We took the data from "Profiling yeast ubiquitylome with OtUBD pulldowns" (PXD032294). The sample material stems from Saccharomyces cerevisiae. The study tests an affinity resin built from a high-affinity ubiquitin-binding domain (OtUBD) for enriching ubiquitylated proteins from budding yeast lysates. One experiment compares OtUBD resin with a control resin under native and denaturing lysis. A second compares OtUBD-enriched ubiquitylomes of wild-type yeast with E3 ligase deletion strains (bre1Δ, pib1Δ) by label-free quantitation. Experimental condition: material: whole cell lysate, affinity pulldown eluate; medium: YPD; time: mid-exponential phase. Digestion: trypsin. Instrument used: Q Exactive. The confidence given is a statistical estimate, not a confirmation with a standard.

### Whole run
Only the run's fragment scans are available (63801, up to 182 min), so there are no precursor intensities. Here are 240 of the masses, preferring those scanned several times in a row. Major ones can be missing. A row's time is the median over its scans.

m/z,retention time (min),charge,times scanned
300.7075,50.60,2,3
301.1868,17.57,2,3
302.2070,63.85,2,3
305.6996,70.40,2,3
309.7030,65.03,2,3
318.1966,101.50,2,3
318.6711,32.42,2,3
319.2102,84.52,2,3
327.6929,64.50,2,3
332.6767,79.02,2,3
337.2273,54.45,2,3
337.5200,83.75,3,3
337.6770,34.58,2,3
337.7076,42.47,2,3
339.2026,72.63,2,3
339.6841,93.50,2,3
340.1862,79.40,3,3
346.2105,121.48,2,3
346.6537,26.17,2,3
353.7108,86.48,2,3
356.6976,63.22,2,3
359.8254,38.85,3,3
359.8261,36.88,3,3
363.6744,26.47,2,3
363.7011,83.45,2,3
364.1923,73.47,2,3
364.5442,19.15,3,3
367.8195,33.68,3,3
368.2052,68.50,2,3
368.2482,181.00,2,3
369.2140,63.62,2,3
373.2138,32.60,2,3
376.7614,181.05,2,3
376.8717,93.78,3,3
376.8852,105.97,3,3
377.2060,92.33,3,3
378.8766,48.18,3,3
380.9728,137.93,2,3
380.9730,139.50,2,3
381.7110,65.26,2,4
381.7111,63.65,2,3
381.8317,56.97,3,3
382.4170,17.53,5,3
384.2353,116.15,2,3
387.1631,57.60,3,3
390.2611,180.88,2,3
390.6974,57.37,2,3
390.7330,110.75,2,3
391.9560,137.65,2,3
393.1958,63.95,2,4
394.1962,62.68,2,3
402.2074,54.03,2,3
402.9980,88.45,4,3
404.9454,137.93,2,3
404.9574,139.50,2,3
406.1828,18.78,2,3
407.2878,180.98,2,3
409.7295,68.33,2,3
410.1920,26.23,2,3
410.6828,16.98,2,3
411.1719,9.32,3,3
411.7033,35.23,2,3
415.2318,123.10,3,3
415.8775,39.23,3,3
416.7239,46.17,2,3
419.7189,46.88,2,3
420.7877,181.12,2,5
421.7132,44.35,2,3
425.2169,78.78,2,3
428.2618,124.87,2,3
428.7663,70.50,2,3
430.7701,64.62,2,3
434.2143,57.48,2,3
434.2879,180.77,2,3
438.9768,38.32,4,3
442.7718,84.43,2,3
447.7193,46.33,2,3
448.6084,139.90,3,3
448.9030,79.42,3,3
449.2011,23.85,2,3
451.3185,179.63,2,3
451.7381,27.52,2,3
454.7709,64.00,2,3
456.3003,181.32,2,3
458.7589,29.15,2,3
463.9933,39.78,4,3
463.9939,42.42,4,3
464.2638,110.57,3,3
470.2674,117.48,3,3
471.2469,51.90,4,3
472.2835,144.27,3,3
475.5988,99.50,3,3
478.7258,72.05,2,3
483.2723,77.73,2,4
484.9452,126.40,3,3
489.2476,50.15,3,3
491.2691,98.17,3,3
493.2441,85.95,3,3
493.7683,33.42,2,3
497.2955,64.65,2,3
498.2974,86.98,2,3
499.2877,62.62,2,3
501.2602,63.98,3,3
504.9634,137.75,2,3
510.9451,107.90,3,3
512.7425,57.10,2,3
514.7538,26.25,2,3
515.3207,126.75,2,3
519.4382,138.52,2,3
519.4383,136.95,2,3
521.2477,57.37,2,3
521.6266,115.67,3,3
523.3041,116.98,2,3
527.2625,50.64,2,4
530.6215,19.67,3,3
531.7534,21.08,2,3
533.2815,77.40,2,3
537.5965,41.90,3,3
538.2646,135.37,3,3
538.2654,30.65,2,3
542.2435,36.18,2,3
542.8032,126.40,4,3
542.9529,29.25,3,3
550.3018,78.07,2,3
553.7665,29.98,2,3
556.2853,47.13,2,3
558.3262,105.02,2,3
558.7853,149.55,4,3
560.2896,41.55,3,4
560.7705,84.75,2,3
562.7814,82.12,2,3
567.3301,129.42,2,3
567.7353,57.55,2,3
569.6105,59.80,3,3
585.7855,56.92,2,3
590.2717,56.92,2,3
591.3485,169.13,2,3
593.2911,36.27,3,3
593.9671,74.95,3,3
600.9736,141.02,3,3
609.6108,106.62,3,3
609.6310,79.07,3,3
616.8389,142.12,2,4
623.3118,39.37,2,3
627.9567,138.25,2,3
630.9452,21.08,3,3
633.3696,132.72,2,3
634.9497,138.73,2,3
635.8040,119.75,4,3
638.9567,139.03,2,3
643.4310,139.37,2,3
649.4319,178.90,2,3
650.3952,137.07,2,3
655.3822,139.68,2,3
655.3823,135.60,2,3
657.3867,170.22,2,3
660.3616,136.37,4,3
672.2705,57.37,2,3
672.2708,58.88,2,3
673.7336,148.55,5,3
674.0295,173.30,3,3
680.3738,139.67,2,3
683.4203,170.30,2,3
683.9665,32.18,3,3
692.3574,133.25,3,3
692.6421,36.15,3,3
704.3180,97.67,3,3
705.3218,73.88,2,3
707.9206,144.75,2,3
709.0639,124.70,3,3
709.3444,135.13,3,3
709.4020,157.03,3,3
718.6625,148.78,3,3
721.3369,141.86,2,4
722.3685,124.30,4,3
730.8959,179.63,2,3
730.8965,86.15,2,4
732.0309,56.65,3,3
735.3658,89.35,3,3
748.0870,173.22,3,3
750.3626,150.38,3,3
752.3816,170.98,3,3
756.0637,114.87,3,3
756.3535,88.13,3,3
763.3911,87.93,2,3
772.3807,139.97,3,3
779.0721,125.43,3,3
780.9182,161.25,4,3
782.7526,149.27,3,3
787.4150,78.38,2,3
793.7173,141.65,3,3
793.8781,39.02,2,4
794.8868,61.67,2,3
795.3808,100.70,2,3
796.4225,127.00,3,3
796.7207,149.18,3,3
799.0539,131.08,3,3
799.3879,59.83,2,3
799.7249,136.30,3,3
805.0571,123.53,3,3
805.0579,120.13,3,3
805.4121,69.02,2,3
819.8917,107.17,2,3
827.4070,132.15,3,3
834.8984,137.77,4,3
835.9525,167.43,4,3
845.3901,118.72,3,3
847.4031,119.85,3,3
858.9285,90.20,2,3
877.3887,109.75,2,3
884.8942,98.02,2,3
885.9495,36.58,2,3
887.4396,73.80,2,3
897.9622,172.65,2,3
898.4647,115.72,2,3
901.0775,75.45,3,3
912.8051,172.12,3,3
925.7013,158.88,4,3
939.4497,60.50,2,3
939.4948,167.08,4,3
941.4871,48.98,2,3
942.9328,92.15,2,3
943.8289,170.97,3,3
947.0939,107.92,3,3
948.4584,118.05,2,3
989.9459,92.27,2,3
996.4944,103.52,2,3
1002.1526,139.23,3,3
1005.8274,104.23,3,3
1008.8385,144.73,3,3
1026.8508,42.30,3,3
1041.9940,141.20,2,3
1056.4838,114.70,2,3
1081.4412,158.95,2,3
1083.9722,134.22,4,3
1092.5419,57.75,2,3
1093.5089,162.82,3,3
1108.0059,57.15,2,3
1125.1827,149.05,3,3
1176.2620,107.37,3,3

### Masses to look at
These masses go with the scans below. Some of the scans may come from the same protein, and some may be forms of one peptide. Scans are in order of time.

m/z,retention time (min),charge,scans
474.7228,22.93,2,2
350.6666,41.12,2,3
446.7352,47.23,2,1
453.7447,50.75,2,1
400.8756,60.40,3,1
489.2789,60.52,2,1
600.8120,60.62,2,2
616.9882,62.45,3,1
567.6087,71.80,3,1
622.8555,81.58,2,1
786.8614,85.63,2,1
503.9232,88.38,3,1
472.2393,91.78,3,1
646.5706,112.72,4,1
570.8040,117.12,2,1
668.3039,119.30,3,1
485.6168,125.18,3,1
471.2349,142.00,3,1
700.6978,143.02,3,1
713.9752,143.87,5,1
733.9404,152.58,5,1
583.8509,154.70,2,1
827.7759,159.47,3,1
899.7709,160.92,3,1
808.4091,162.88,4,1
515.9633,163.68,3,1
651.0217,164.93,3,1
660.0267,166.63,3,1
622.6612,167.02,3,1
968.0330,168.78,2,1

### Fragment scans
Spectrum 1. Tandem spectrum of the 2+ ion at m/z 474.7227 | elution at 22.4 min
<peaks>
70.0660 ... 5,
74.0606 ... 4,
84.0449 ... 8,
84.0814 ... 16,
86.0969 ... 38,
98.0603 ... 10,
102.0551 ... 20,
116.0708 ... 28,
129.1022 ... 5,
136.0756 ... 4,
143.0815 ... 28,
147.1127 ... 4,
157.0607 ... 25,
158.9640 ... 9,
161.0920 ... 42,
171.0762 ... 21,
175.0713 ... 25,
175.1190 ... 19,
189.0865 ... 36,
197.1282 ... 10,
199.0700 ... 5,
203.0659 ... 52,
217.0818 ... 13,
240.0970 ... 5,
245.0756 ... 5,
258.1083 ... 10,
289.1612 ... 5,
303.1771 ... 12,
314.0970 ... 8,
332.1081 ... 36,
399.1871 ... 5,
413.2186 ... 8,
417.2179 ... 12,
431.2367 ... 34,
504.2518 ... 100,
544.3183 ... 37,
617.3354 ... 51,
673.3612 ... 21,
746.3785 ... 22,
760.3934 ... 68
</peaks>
Candidate peptides:
* SDEISQNR | very strong
Fragment matches: 84.0449 imm(E-H2O), 86.0969 imm(L/I), 102.0551 imm(E), 175.0713 a2, 175.1190 y1, 203.0659 b2, 217.0818 internal DE-CO, 245.0756 internal DE, 289.1612 y2, 314.0970 b3-H2O, 332.1081 b3, 417.2179 y3, 504.2518 y4, 617.3354 y5, 746.3785 y6
Likely interfering peptide: STSEIQQR [z=2] - 189.0865 b2, 303.1771 y2, 431.2367 y3, 544.3183 y4, 673.3612 y5, 760.3934 y6

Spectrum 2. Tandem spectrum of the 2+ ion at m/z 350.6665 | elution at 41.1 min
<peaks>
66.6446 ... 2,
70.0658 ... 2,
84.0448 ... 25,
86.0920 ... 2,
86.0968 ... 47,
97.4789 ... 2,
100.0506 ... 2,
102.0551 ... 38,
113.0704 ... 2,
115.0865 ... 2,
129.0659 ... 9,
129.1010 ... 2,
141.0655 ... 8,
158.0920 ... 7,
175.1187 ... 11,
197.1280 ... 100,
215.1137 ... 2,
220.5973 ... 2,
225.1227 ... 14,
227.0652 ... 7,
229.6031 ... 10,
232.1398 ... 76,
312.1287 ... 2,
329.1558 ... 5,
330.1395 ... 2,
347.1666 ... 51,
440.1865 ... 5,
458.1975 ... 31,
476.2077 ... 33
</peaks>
Candidate peptides: no confident match

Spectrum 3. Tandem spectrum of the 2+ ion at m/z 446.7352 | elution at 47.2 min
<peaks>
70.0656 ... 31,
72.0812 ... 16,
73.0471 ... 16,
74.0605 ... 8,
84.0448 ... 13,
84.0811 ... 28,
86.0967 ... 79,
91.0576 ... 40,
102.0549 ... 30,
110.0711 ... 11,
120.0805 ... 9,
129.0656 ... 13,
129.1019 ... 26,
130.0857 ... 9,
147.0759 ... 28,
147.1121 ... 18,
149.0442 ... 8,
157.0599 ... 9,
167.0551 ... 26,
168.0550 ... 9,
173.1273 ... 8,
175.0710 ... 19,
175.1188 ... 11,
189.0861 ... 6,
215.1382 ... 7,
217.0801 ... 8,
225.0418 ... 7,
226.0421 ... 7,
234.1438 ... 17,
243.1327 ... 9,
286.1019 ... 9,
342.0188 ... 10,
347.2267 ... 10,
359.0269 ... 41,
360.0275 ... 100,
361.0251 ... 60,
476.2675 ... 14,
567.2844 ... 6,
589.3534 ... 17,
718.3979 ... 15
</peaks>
Candidate peptides:
* SSEIELSK | very strong
Fragment matches: 84.0448 imm(E-H2O), 84.0811 imm(K-NH3), 86.0967 imm(L/I), 102.0549 imm(E), 129.1019 y1-H2O, 130.0857 y1-NH3, 147.0759 a2, 147.1121 y1, 157.0599 b2-H2O, 175.0710 b2, 234.1438 y2, 286.1019 b3-H2O, 347.2267 y3, 476.2675 y4, 589.3534 y5, 718.3979 y6

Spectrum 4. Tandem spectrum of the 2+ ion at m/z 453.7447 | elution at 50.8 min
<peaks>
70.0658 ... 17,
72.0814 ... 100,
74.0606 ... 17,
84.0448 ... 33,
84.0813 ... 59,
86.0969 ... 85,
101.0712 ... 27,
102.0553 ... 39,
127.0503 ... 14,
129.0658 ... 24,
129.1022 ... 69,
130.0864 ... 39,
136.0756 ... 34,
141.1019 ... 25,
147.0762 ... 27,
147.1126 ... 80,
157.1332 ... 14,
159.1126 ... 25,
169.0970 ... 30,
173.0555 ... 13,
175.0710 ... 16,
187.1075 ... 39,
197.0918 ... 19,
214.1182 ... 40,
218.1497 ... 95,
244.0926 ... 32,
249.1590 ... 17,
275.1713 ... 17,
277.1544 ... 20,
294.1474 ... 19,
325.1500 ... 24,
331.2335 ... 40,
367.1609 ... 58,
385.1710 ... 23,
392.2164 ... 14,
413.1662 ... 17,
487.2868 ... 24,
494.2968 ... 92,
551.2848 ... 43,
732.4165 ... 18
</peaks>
Candidate peptides: no reliable match

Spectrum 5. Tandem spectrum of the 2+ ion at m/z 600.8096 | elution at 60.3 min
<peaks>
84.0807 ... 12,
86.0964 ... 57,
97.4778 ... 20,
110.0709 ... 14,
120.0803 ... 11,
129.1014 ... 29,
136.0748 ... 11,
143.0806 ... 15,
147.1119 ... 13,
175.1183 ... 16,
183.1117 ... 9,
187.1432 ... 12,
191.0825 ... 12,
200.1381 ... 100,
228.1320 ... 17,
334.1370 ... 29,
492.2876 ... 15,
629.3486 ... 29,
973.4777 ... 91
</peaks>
Candidate peptides:
* NISEQHGIFR | strong
Fragment matches: 86.0964 imm(L/I), 110.0709 imm(H), 120.0803 imm(F), 175.1183 y1, 200.1381 a2, 228.1320 b2, 492.2876 y4, 629.3486 y5, 973.4777 y8

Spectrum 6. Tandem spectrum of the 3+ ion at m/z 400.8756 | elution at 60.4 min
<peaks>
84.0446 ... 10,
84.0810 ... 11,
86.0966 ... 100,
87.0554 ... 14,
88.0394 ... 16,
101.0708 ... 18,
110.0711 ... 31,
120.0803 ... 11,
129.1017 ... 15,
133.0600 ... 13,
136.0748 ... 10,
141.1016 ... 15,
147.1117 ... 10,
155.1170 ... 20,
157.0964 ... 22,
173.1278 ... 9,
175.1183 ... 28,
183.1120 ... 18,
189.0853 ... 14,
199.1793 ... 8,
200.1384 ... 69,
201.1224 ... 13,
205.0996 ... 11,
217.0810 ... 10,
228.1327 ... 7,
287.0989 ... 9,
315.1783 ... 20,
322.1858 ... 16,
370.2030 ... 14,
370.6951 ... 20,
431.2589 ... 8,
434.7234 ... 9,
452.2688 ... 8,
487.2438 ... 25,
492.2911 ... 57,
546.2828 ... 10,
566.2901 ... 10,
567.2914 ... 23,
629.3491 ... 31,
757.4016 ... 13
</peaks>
The same neutral mass as scan 5, in a different charge state and at about the same time. Recurring here: scan 5's b2, y1, y4 and y5.
Candidate peptides:
* NISEQHGIFR | very strong
Fragment matches: 84.0446 imm(E-H2O), 86.0966 imm(L/I), 87.0554 a1, 101.0708 imm(Q), 110.0711 imm(H), 120.0803 imm(F), 173.1278 internal IS-CO, 175.1183 y1, 183.1120 internal IS-H2O, 189.0853 internal SE-CO, 200.1384 a2, 201.1224 internal IS, 217.0810 internal SE, 228.1327 b2, 315.1783 y5^2+, 322.1858 y2, 370.6951 y6-NH3^2+, 434.7234 y7-H2O^2+, 487.2438 y8^2+, 492.2911 y4, 629.3491 y5, 757.4016 y6

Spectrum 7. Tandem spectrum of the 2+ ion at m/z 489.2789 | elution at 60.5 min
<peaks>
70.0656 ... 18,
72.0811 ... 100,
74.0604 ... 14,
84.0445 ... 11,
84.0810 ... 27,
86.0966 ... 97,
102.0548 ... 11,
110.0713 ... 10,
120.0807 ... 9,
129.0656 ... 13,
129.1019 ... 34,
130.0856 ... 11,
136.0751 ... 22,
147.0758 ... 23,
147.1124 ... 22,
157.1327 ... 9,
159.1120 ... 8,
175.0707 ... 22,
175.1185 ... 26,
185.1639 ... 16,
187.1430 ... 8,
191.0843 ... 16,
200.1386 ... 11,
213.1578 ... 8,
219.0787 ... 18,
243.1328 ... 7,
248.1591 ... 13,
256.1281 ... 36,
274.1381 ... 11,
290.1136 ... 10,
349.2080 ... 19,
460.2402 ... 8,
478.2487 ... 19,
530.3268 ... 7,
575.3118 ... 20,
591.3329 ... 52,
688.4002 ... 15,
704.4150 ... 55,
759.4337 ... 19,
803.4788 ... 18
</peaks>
Candidate peptides:
* SSVLLETTK | very strong
Fragment matches: 72.0811 imm(V), 74.0604 imm(T), 84.0445 imm(E-H2O), 84.0810 imm(K-NH3), 86.0966 imm(L/I), 102.0548 imm(E), 129.1019 y1-H2O, 130.0856 y1-NH3, 147.0758 a2, 147.1124 y1, 175.0707 b2, 185.1639 internal VL-CO, 213.1578 internal VL, 243.1328 internal LE, 248.1591 y2, 256.1281 b3-H2O, 274.1381 b3, 349.2080 y3, 460.2402 y4-H2O, 478.2487 y4, 591.3329 y5, 704.4150 y6, 803.4788 y7

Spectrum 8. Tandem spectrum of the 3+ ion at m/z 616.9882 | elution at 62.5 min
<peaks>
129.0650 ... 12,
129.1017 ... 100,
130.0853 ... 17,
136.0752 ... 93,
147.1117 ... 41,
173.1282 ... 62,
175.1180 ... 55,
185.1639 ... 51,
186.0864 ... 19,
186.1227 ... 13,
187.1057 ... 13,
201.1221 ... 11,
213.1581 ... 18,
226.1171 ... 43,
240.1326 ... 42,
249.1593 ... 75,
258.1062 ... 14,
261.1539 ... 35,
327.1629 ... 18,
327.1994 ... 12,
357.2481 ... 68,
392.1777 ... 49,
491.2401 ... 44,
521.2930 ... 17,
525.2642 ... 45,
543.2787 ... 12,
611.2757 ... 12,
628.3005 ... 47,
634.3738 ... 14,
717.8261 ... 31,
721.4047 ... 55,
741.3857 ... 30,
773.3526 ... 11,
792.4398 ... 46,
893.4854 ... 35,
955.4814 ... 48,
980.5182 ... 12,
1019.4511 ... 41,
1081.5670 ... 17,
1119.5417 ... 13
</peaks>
Candidate peptides:
* EKSPTPQTSTASLSSVTK | very strong
Fragment matches: 129.1017 y1-H2O, 130.0853 y1-NH3, 147.1117 y1, 240.1326 b2-H2O, 327.1629 b3-H2O, 521.2930 y5, 525.2642 b5-H2O, 543.2787 b5, 634.3738 y6, 721.4047 y7, 792.4398 y8, 893.4854 y9, 980.5182 y10, 1081.5670 y11

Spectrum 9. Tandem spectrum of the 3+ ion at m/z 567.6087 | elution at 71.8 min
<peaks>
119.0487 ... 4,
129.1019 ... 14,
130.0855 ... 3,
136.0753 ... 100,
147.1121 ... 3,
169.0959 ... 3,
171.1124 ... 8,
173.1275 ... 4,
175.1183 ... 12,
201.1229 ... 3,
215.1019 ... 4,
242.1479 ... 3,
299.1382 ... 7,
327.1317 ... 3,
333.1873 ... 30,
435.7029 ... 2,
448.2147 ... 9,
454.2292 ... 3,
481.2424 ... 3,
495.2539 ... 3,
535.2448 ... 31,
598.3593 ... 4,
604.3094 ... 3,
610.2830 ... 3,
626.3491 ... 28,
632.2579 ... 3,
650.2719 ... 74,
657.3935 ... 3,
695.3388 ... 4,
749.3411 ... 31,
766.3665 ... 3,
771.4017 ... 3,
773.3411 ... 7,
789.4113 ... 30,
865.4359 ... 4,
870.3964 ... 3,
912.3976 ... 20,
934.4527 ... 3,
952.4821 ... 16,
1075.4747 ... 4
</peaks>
Candidate peptides:
* KEGPTIYYVDSDGTR | very strong
Fragment matches: 136.0753 imm(Y), 175.1183 y1, 215.1019 internal VD, 299.1382 internal YY-CO, 327.1317 internal YY, 333.1873 y3, 448.2147 y4, 495.2539 b5-H2O, 535.2448 y5, 626.3491 b6, 632.2579 y6-H2O, 650.2719 y6, 749.3411 y7, 771.4017 b7-H2O, 789.4113 b7, 912.3976 y8, 952.4821 b8, 1075.4747 y9

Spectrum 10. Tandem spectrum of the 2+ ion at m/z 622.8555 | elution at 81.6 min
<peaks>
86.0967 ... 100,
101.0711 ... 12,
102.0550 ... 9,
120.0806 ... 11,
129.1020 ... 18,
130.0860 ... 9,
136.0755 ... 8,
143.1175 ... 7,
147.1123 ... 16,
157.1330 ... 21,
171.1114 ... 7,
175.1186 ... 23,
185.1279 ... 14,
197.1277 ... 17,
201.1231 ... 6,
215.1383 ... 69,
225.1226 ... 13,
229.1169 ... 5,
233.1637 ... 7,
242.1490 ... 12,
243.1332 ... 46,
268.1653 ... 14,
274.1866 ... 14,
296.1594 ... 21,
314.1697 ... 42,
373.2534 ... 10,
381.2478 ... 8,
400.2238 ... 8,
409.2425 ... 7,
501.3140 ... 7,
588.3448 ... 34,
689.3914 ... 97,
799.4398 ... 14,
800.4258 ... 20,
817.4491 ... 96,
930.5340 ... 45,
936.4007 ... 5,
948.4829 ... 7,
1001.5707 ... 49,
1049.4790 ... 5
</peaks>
Candidate peptides:
* IDSAIKDELIK | weak
Fragment matches: 86.0967 imm(L/I), 102.0550 imm(E), 129.1020 y1-H2O, 130.0860 y1-NH3, 147.1123 y1, 201.1231 a2, 229.1169 b2

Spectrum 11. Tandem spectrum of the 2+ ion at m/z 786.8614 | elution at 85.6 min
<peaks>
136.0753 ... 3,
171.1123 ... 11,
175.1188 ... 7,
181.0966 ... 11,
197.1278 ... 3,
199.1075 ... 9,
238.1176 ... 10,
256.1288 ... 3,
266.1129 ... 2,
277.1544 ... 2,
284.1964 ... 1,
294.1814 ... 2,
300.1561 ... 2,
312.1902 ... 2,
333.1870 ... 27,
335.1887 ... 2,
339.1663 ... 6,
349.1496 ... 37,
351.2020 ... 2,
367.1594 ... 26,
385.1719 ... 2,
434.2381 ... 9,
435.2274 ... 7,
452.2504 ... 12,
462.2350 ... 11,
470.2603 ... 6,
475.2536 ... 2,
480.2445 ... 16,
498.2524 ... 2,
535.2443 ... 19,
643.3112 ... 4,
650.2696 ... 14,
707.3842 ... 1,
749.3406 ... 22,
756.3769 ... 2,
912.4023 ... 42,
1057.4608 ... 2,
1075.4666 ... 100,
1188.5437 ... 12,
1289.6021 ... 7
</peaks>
Against scan 9, the neutral mass is about 128.10 Da lighter. The peaks in common include scan 9's y1, y3, y5, y6, y7, y8 and y9. Moved by the same mass: scan 9's b6 to 498.2524 (b5 here).
Candidate peptides:
* EGPTIYYVDSDGTR | very strong
Fragment matches: 136.0753 imm(Y), 171.1123 internal PT-CO, 175.1188 y1, 181.0966 internal PT-H2O, 199.1075 internal PT, 256.1288 a3, 266.1129 b3-H2O, 277.1544 internal IY, 294.1814 internal PTI-H2O, 312.1902 internal PTI, 333.1870 y3, 367.1594 b4-H2O, 385.1719 b4, 470.2603 a5, 475.2536 internal PTIY, 480.2445 b5-H2O, 498.2524 b5, 535.2443 y5, 643.3112 b6-H2O, 650.2696 y6, 749.3406 y7, 912.4023 y8, 1057.4608 y9-H2O, 1075.4666 y9, 1188.5437 y10, 1289.6021 y11

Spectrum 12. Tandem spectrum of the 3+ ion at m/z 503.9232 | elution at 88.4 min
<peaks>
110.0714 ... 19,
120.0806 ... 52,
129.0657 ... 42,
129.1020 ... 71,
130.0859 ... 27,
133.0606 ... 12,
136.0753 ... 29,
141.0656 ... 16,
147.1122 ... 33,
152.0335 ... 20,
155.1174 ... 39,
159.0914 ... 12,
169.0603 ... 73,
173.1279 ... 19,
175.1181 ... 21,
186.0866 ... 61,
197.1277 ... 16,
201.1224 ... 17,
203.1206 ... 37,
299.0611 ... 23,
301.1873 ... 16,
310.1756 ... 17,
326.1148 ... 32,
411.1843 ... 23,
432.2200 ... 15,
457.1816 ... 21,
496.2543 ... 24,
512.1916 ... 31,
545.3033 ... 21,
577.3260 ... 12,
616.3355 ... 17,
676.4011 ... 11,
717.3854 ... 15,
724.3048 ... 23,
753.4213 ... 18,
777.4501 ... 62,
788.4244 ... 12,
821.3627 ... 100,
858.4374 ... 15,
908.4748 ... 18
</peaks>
Candidate peptides:
* GASIEYTATALQER | very strong
Fragment matches: 129.0657 b2, 136.0753 imm(Y), 175.1181 y1, 432.2200 y3, 545.3033 y4, 616.3355 y5, 717.3854 y6, 788.4244 y7

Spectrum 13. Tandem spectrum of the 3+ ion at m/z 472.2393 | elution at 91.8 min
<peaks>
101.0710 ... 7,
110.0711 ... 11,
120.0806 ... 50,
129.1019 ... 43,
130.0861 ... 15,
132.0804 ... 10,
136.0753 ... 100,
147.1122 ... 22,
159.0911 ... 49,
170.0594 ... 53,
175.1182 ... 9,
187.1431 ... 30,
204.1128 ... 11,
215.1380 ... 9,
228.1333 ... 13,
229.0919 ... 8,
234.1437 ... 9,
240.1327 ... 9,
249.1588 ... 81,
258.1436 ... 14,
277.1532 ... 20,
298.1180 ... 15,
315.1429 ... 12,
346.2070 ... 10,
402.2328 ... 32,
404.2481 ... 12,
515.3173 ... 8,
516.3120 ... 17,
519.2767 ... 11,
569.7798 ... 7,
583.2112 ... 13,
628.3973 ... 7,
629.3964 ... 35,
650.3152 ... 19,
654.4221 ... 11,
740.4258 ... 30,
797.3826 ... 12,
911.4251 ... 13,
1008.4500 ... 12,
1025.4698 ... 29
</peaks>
Candidate peptides:
* IYINNFMDKEK | very strong
Fragment matches: 120.0806 imm(F), 129.1019 y1-H2O, 130.0861 y1-NH3, 136.0753 imm(Y), 147.1122 y1, 228.1333 internal IN, 229.0919 internal NN, 249.1588 a2, 258.1436 y2-H2O, 277.1532 b2, 404.2481 y3, 519.2767 y4, 569.7798 y9^2+, 650.3152 y5, 797.3826 y6, 911.4251 y7, 1008.4500 y8-NH3, 1025.4698 y8

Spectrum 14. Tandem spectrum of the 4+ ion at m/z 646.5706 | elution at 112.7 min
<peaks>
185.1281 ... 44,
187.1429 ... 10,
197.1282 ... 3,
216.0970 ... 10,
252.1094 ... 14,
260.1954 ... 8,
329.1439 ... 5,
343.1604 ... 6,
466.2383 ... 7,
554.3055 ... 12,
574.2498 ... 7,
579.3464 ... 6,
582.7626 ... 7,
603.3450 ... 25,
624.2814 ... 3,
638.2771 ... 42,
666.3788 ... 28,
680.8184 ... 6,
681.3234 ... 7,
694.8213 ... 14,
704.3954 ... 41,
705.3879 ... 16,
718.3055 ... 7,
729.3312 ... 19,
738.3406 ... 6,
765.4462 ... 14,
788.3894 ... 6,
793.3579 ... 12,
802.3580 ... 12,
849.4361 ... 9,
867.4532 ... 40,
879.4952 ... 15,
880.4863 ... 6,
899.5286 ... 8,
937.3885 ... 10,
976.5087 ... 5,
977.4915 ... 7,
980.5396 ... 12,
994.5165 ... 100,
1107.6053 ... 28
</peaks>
Candidate peptides:
* HNTLWADHGDQISQIYTGTNALK | very strong
Fragment matches: 185.1281 internal AL, 216.0970 internal NT, 252.1094 b2, 260.1954 y2, 466.2383 b4, 574.2498 b10^2+, 603.3450 y6, 638.2771 b11^2+, 694.8213 b12^2+, 704.3954 y7, 729.3312 b13-H2O^2+, 738.3406 b13^2+, 793.3579 b14-H2O^2+, 802.3580 b14^2+, 849.4361 y8-H2O, 867.4532 y8, 980.5396 y9

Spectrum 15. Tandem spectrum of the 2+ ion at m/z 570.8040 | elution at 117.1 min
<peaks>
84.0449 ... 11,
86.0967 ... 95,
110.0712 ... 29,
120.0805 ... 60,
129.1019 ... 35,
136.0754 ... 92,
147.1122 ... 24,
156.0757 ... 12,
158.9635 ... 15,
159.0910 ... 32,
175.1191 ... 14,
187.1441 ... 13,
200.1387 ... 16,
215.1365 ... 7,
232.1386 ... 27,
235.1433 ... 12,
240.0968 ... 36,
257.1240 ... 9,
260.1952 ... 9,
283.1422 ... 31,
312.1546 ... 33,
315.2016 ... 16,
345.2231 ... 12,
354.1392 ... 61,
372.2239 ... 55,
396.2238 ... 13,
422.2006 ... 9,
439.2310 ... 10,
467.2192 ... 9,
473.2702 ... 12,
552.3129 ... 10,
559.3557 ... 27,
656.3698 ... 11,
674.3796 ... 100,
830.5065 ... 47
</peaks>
Candidate peptides:
* (pyro)-QQNIDTLLGR | very strong
Fragment matches: 84.0449 a1, 86.0967 imm(L/I), 175.1191 y1, 187.1441 internal TL-CO, 215.1365 internal TL, 232.1386 y2, 240.0968 b2, 345.2231 y3, 354.1392 b3, 439.2310 a4, 467.2192 b4, 559.3557 y5, 656.3698 y6-H2O, 674.3796 y6

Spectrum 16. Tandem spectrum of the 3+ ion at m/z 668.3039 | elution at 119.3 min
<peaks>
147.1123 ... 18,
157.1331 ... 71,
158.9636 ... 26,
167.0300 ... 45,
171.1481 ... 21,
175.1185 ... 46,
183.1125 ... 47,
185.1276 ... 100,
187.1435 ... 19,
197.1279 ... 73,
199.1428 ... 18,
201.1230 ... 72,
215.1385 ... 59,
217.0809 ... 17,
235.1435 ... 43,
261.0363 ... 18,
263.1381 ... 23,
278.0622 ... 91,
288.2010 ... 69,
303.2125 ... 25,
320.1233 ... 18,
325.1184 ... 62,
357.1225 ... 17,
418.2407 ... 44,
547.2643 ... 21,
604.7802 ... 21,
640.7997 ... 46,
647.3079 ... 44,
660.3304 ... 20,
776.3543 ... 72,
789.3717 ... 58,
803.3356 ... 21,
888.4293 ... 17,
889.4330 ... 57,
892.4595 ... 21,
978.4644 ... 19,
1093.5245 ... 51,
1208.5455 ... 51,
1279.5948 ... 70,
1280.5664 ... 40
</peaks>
Candidate peptides:
* LAC(mmts)QYVAN(deam)GFLENDDRK | strong
Fragment matches: 147.1123 y1, 157.1331 a2, 185.1276 b2, 303.2125 y2, 320.1233 internal N(deam)GF, 418.2407 y3, 547.2643 y9^2+, 604.7802 y10^2+, 647.3079 y5, 776.3543 y6, 889.4330 y7, 1093.5245 y9, 1208.5455 y10, 1279.5948 y11

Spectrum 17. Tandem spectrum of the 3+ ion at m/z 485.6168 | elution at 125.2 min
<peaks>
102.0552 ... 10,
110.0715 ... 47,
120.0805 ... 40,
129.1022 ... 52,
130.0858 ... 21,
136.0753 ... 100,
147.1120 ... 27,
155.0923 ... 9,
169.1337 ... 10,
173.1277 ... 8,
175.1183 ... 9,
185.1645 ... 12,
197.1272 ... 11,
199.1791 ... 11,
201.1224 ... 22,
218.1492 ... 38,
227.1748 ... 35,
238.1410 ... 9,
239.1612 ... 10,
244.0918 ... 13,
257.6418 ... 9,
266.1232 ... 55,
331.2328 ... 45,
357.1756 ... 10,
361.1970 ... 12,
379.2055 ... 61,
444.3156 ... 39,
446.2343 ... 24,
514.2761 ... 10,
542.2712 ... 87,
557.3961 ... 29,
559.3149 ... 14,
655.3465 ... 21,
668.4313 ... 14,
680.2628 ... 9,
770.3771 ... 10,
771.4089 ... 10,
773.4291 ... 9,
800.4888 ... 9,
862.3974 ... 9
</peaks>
Candidate peptides:
* HQIYLDQLILAK | very strong
Fragment matches: 110.0715 imm(H), 129.1022 y1-H2O, 130.0858 y1-NH3, 136.0753 imm(Y), 147.1120 y1, 199.1791 internal LI-CO, 201.1224 y2-NH3, 218.1492 y2, 227.1748 internal LI, 244.0918 internal DQ, 266.1232 b2, 331.2328 y3, 357.1756 internal LDQ, 361.1970 b3-H2O, 379.2055 b3, 444.3156 y4, 514.2761 a4, 542.2712 b4, 557.3961 y5, 655.3465 b5, 668.4313 y6-NH3, 770.3771 b6, 800.4888 y7

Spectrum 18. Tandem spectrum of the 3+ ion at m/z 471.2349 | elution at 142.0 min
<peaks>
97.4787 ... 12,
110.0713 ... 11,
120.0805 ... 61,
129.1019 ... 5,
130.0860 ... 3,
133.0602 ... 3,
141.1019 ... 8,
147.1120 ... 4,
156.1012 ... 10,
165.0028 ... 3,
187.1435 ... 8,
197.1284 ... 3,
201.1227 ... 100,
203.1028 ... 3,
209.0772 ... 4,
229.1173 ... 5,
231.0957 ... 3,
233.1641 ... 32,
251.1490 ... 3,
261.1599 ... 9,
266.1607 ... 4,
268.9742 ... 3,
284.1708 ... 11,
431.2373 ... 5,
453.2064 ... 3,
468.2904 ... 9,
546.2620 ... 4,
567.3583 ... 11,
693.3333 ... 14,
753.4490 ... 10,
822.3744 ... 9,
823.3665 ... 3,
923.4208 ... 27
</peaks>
Candidate peptides:
* DIFLTEFDFHK | very strong
Fragment matches: 110.0713 imm(H), 120.0805 imm(F), 129.1019 y1-H2O, 130.0860 y1-NH3, 147.1120 y1, 201.1227 a2, 203.1028 internal TE-CO, 229.1173 b2, 231.0957 internal TE, 233.1641 internal IF-CO, 261.1599 internal IF, 266.1607 y2-H2O, 284.1708 y2, 431.2373 y3, 453.2064 y7-H2O^2+, 546.2620 y4, 693.3333 y5, 822.3744 y6, 923.4208 y7

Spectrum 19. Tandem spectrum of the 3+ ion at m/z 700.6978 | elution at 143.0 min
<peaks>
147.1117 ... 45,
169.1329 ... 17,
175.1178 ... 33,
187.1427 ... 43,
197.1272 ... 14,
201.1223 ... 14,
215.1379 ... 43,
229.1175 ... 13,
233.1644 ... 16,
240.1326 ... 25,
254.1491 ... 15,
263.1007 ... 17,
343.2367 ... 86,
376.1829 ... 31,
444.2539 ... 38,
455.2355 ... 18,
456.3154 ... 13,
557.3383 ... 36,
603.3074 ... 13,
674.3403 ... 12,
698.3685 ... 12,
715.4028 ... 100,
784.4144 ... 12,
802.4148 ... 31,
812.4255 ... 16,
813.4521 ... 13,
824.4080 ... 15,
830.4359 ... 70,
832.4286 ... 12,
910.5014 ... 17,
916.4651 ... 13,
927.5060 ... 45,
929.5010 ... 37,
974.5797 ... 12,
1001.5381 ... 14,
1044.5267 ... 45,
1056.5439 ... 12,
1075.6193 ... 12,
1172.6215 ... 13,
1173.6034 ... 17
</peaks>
Candidate peptides:
* GFLHFLSNQENIDELPVK | very strong
Fragment matches: 147.1117 y1, 169.1329 internal PV-CO, 197.1272 internal PV, 201.1223 internal LS, 229.1175 internal ID, 343.2367 y3, 455.2355 b4, 456.3154 y4, 715.4028 b6, 784.4144 b7-H2O, 802.4148 b7, 813.4521 y7, 910.5014 y8-NH3, 916.4651 b8, 927.5060 y8, 1044.5267 b9, 1056.5439 y9

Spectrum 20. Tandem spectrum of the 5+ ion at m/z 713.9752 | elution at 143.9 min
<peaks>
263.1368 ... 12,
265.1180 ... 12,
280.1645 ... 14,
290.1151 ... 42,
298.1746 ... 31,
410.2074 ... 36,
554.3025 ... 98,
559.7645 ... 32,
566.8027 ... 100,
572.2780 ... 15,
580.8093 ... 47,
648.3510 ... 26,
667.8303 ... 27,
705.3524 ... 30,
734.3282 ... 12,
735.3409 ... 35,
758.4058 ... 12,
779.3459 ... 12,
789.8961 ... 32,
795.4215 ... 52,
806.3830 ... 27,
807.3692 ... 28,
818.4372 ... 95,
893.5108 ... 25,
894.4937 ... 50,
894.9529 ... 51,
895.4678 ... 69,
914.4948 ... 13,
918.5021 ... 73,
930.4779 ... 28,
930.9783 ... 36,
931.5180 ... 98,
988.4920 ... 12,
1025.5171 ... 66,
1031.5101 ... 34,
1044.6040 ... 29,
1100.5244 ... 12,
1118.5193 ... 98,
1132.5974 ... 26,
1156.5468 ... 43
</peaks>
Candidate peptides:
* IIYKGENLLPLSYSDAPIMISDHRPVYAAYR | strong
Fragment matches: 280.1645 internal PLS-H2O, 298.1746 internal PLS, 566.8027 y9^2+, 667.8303 y11^2+, 789.8961 y13^2+, 818.4372 b7, 894.9529 y15^2+, 914.4948 b8-NH3, 930.4779 y16^2+, 930.9783 y16^2+ isotope, 931.5180 b8, 1031.5101 y18^2+, 1044.6040 b9, 1132.5974 y9, 1156.5468 y20^2+

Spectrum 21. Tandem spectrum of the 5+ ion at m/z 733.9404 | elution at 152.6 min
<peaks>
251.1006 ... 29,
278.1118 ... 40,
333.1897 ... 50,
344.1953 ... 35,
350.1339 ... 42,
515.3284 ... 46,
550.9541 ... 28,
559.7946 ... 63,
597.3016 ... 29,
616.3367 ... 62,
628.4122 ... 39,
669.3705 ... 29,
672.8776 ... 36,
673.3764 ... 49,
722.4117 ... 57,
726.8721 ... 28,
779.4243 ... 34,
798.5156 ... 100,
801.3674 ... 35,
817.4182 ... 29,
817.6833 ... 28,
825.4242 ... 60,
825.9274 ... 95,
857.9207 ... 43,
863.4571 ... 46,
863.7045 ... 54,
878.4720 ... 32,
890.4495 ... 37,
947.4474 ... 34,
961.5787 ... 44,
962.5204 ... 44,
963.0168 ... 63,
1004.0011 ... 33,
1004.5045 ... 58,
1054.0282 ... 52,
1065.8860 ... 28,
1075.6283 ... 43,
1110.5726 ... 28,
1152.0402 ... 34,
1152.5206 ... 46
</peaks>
Candidate peptides:
* DAYSGGSVNLYHVTEDGWIYHGNHDVGELFWK | weak
Fragment matches: 333.1897 y2, 350.1339 b3, 801.3674 y13^2+, 857.9207 y14^2+, 878.4720 y7, 1152.0402 y19^2+

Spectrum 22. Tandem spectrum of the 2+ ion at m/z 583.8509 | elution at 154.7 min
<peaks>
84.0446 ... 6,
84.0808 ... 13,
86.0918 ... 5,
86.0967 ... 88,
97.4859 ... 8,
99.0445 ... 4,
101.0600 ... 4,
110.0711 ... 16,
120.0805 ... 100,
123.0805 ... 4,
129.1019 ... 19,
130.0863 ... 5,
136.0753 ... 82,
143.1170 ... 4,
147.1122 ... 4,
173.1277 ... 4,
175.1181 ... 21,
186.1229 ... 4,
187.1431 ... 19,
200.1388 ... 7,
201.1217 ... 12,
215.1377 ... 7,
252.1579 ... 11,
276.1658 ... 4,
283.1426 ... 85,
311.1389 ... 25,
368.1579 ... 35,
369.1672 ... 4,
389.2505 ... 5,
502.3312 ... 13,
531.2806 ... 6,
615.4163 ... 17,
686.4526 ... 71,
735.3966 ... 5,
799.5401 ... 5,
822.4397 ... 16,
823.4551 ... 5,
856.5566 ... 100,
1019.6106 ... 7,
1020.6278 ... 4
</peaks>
Candidate peptides:
* FYGIALLITR | very strong
Fragment matches: 86.0967 imm(L/I), 120.0805 imm(F), 136.0753 imm(Y), 175.1181 y1, 187.1431 internal IT-CO, 215.1377 internal IT, 276.1658 y2, 283.1426 a2, 311.1389 b2, 368.1579 b3, 389.2505 y3, 502.3312 y4, 615.4163 y5, 686.4526 y6, 799.5401 y7, 856.5566 y8, 1019.6106 y9

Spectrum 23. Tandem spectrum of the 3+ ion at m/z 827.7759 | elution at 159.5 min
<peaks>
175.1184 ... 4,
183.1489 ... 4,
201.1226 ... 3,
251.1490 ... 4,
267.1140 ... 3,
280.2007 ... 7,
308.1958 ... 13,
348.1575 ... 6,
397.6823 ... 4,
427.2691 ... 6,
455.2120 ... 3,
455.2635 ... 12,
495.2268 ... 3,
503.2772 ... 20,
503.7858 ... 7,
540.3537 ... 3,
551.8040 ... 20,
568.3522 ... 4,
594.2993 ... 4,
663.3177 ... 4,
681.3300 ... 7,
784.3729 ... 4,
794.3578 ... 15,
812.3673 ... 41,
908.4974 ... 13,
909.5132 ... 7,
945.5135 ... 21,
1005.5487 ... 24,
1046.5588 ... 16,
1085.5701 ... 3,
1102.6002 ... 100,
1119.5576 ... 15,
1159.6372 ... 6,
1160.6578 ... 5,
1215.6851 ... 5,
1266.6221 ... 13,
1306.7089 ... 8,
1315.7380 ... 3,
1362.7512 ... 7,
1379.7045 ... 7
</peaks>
Candidate peptides:
* HLTNQSMPPIFLPPPNYLFVR | very strong
Fragment matches: 175.1184 y1, 251.1490 b2, 308.1958 internal PPI, 397.6823 b7-H2O^2+, 455.2120 b8^2+, 455.2635 internal PPIF, 495.2268 b9-NH3^2+, 503.2772 y8^2+, 551.8040 y9^2+, 594.2993 b5, 663.3177 b6-H2O, 681.3300 b6, 784.3729 a7, 794.3578 b7-H2O, 812.3673 b7, 908.4974 y7, 1005.5487 y8, 1085.5701 y9-NH3, 1102.6002 y9, 1119.5576 b10, 1215.6851 y10, 1266.6221 b11, 1362.7512 y11, 1379.7045 b12

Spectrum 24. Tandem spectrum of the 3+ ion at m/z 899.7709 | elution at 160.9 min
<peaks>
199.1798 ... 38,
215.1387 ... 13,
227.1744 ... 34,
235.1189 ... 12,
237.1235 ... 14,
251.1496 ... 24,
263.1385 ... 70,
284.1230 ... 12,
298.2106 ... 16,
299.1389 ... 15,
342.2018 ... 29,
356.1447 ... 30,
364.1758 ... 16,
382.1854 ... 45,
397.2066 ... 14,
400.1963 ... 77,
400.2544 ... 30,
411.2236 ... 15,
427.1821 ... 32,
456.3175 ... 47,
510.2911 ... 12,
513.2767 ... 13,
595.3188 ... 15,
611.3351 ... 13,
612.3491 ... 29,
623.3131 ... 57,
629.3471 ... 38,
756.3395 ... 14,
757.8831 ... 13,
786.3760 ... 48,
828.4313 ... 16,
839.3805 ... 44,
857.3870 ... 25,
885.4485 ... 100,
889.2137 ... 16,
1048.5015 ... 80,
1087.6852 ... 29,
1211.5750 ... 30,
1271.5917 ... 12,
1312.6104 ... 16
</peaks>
Candidate peptides: unidentified

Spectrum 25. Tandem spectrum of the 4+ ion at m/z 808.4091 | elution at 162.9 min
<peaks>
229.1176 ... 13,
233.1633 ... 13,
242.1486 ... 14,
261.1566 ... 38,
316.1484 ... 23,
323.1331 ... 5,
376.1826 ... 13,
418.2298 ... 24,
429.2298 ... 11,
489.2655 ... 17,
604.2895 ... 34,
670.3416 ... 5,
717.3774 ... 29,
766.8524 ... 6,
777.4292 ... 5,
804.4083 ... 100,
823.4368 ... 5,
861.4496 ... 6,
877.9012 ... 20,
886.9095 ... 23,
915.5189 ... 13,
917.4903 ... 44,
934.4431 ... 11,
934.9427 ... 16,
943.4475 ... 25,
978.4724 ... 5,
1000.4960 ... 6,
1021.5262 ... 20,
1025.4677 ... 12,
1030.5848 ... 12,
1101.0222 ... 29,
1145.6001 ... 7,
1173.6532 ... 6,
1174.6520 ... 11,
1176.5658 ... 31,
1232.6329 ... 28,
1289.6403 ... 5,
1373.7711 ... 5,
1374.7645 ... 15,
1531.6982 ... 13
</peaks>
Candidate peptides:
* LFTEYKQEHPEEPGSLISDLLSLDLDNK | very strong
Fragment matches: 229.1176 internal DL, 233.1633 a2, 261.1566 b2, 316.1484 internal ISD, 376.1826 y3, 429.2298 internal LISD, 489.2655 y4, 604.2895 y5, 717.3774 y6, 804.4083 y7, 877.9012 b15-H2O^2+, 886.9095 b15^2+, 917.4903 y8, 934.4431 b16-H2O^2+, 934.9427 b16-NH3^2+, 943.4475 b16^2+, 1030.5848 y9, 1101.0222 b19^2+, 1145.6001 y10, 1176.5658 b9, 1232.6329 y11, 1531.6982 b12

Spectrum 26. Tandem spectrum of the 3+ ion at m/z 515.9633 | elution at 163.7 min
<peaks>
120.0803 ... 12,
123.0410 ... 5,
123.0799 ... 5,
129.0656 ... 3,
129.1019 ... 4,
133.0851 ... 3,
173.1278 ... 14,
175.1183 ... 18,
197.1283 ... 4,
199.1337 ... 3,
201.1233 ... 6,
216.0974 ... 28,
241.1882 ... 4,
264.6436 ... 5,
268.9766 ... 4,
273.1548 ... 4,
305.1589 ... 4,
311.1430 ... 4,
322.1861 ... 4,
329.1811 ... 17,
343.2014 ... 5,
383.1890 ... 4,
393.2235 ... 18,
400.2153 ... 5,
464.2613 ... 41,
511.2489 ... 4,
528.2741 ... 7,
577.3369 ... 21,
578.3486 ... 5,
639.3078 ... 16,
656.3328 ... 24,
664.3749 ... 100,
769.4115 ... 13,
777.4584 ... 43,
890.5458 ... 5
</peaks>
Candidate peptides:
* TNLAQQIISLAAFR | very strong
Fragment matches: 120.0803 imm(F), 173.1278 internal IS-CO, 175.1183 y1, 201.1233 internal IS, 216.0974 b2, 305.1589 y2-NH3, 322.1861 y2, 329.1811 b3, 383.1890 b4-NH3, 393.2235 y3, 400.2153 b4, 464.2613 y4, 511.2489 b5-NH3, 528.2741 b5, 577.3369 y5, 639.3078 b6-NH3, 656.3328 b6, 664.3749 y6, 769.4115 b7, 777.4584 y7, 890.5458 y8

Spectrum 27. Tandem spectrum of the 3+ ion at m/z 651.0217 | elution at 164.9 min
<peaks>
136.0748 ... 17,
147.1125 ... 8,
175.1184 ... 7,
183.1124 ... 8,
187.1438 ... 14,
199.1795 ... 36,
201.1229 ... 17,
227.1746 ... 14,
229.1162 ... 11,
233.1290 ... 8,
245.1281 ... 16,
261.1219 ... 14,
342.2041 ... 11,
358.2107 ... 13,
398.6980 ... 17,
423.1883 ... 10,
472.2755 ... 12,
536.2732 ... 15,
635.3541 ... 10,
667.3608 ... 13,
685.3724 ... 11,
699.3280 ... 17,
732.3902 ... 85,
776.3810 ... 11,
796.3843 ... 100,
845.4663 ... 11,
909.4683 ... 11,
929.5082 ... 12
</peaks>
Candidate peptides:
* LLDIETPFILPYLM(ox)EK | very strong
Fragment matches: 136.0748 imm(Y), 147.1125 y1, 199.1795 a2, 201.1229 internal LD-CO, 227.1746 b2, 229.1162 internal LD, 233.1290 internal PY-CO, 245.1281 internal PF, 261.1219 internal PY, 342.2041 b3, 358.2107 internal PFI, 398.6980 y6^2+, 423.1883 y3, 472.2755 y4-CH4SO, 536.2732 y4, 667.3608 b6-H2O, 685.3724 b6, 699.3280 y5, 732.3902 y6-CH4SO, 796.3843 y6, 909.4683 y7, 929.5082 b8

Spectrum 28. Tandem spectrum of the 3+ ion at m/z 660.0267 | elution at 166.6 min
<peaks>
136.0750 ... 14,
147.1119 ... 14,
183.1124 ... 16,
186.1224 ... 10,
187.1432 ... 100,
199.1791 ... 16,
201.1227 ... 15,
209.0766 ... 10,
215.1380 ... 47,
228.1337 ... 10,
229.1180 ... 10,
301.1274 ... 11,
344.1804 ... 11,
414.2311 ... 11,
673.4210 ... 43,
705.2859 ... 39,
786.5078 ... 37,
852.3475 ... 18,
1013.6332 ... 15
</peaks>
Candidate peptides:
* KEDSMNFINLLSNVLIK | strong
Fragment matches: 147.1119 y1, 183.1124 internal LS-H2O, 187.1432 y3^2+, 201.1227 internal LS, 228.1337 internal IN, 414.2311 internal LSNV, 673.4210 y6, 705.2859 b6, 786.5078 y7, 852.3475 b7, 1013.6332 y9

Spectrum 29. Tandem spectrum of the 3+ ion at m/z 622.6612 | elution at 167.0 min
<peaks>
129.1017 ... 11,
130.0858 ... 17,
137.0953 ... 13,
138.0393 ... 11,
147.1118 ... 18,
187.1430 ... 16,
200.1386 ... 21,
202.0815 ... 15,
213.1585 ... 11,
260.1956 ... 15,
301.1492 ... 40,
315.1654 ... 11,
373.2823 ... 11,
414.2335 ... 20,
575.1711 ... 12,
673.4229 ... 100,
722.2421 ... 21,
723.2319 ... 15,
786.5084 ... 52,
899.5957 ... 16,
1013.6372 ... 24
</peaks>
Compared with scan 28, this peptide measures about 112.10 Da lighter. Shared peaks include scan 28's y1, y3^2+, y6, y7 and y9.
Candidate peptides:
* EDSM(ox)NFINLLSNVLIK | strong
Fragment matches: 129.1017 y1-H2O, 130.0858 y1-NH3, 147.1118 y1, 187.1430 y3^2+, 202.0815 internal SN, 213.1585 internal VL, 260.1956 y2, 301.1492 internal SNV, 315.1654 internal LSN, 373.2823 y3, 414.2335 internal LSNV, 575.1711 b5-H2O, 673.4229 y6, 722.2421 b6-H2O, 723.2319 b6-NH3, 786.5084 y7, 899.5957 y8, 1013.6372 y9

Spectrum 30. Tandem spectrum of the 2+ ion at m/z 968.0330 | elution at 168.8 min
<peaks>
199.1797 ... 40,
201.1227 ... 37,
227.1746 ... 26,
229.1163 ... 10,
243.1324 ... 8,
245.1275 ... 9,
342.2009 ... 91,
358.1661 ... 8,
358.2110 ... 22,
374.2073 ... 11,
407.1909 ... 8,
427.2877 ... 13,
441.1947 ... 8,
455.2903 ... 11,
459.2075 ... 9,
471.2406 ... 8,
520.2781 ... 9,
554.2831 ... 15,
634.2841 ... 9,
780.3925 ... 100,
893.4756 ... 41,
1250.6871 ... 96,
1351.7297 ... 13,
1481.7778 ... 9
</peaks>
Relative to scan 27, the neutral mass is about 15.99 Da lighter. Shared peaks include that scan's b2 and b3. Moved by the same mass: that scan's y3 to 407.1909, y4 to 520.2781, y6 to 780.3925, y7 to 893.4756.
Candidate peptides:
* LLDIETPFILPYLMEK | very strong
Fragment matches: 199.1797 a2, 201.1227 internal LD-CO, 227.1746 b2, 229.1163 internal LD, 243.1324 internal IE, 245.1275 internal PF, 342.2009 b3, 358.2110 internal PFI, 374.2073 internal LPY, 407.1909 y3, 459.2075 internal DIET, 471.2406 internal LDIE, 520.2781 y4, 634.2841 internal PYLME, 780.3925 y6, 893.4756 y7, 1250.6871 y10, 1351.7297 y11

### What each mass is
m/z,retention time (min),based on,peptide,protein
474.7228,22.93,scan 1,SDEISQNR,NUP170
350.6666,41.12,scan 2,unknown,-
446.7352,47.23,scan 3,SSEIELSK,INP53
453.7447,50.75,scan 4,unknown,-
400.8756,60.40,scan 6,NISEQHGIFR,INP53
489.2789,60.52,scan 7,SSVLLETTK,NUP170
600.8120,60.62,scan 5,NISEQHGIFR,INP53
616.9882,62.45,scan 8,EKSPTPQTSTASLSSVTK,INP53
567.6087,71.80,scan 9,KEGPTIYYVDSDGTR,PRE2
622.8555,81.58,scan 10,IDSAIKDELIK (only a guess),"NUP170, if the peptide is right"
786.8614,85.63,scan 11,EGPTIYYVDSDGTR,PRE2
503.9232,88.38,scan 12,GASIEYTATALQER,NUP170
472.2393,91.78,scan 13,IYINNFMDKEK,INP53
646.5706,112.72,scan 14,HNTLWADHGDQISQIYTGTNALK,INP53
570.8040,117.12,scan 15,(pyro)-QQNIDTLLGR,INP53
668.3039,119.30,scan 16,LAC(mmts)QYVAN(deam)GFLENDDRK,NUP170
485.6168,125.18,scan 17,HQIYLDQLILAK,RIC1
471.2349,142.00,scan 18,DIFLTEFDFHK,INP53
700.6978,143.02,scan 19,GFLHFLSNQENIDELPVK,RIC1
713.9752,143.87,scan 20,IIYKGENLLPLSYSDAPIMISDHRPVYAAYR,INP53
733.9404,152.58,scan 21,DAYSGGSVNLYHVTEDGWIYHGNHDVGELFWK (uncertain),"PRE2, if the peptide is right"
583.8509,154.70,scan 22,FYGIALLITR,NUP170
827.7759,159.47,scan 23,HLTNQSMPPIFLPPPNYLFVR,POP2
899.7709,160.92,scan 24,unknown,-
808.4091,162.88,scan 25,LFTEYKQEHPEEPGSLISDLLSLDLDNK,INP53
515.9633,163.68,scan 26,TNLAQQIISLAAFR,INP53
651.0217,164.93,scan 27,LLDIETPFILPYLM(ox)EK,NUP170
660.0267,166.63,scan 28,KEDSMNFINLLSNVLIK,NUP170
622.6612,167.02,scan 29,EDSM(ox)NFINLLSNVLIK,NUP170
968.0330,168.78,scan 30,LLDIETPFILPYLMEK,NUP170

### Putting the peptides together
- Scans 1, 7, 12, 16, 22, 27, 28, 29 and 30: 8 peptides of Nucleoporin NUP170 (NUP170, P38181). These scans cover residues 513-521, 770-779, 819-826, 978-991, 1079-1095, 1174-1189 and 1357-1373 of its 1502 residues. Scan 10 may belong here too.
- Scans 3, 5, 6, 8, 13, 14, 15, 18, 20, 25 and 26: 10 peptides of Polyphosphatidylinositol phosphatase INP53 (INP53, Q12271). These scans cover residues 339-346, 363-373, 409-418, 428-441, 465-487, 512-532, 827-857, 875-902 and 984-1001 of its 1107 residues.
- Scans 9 and 11: 2 peptides of Proteasome subunit beta type-5 (PRE2, P30656). These scans cover residues 182-196 of its 287 residues. Scan 21 may belong here too.
- Scans 17 and 19: 2 peptides of Guanine nucleotide exchange factor subunit RIC1 (RIC1, P40395). These scans cover residues 228-245 and 827-838 of its 1056 residues.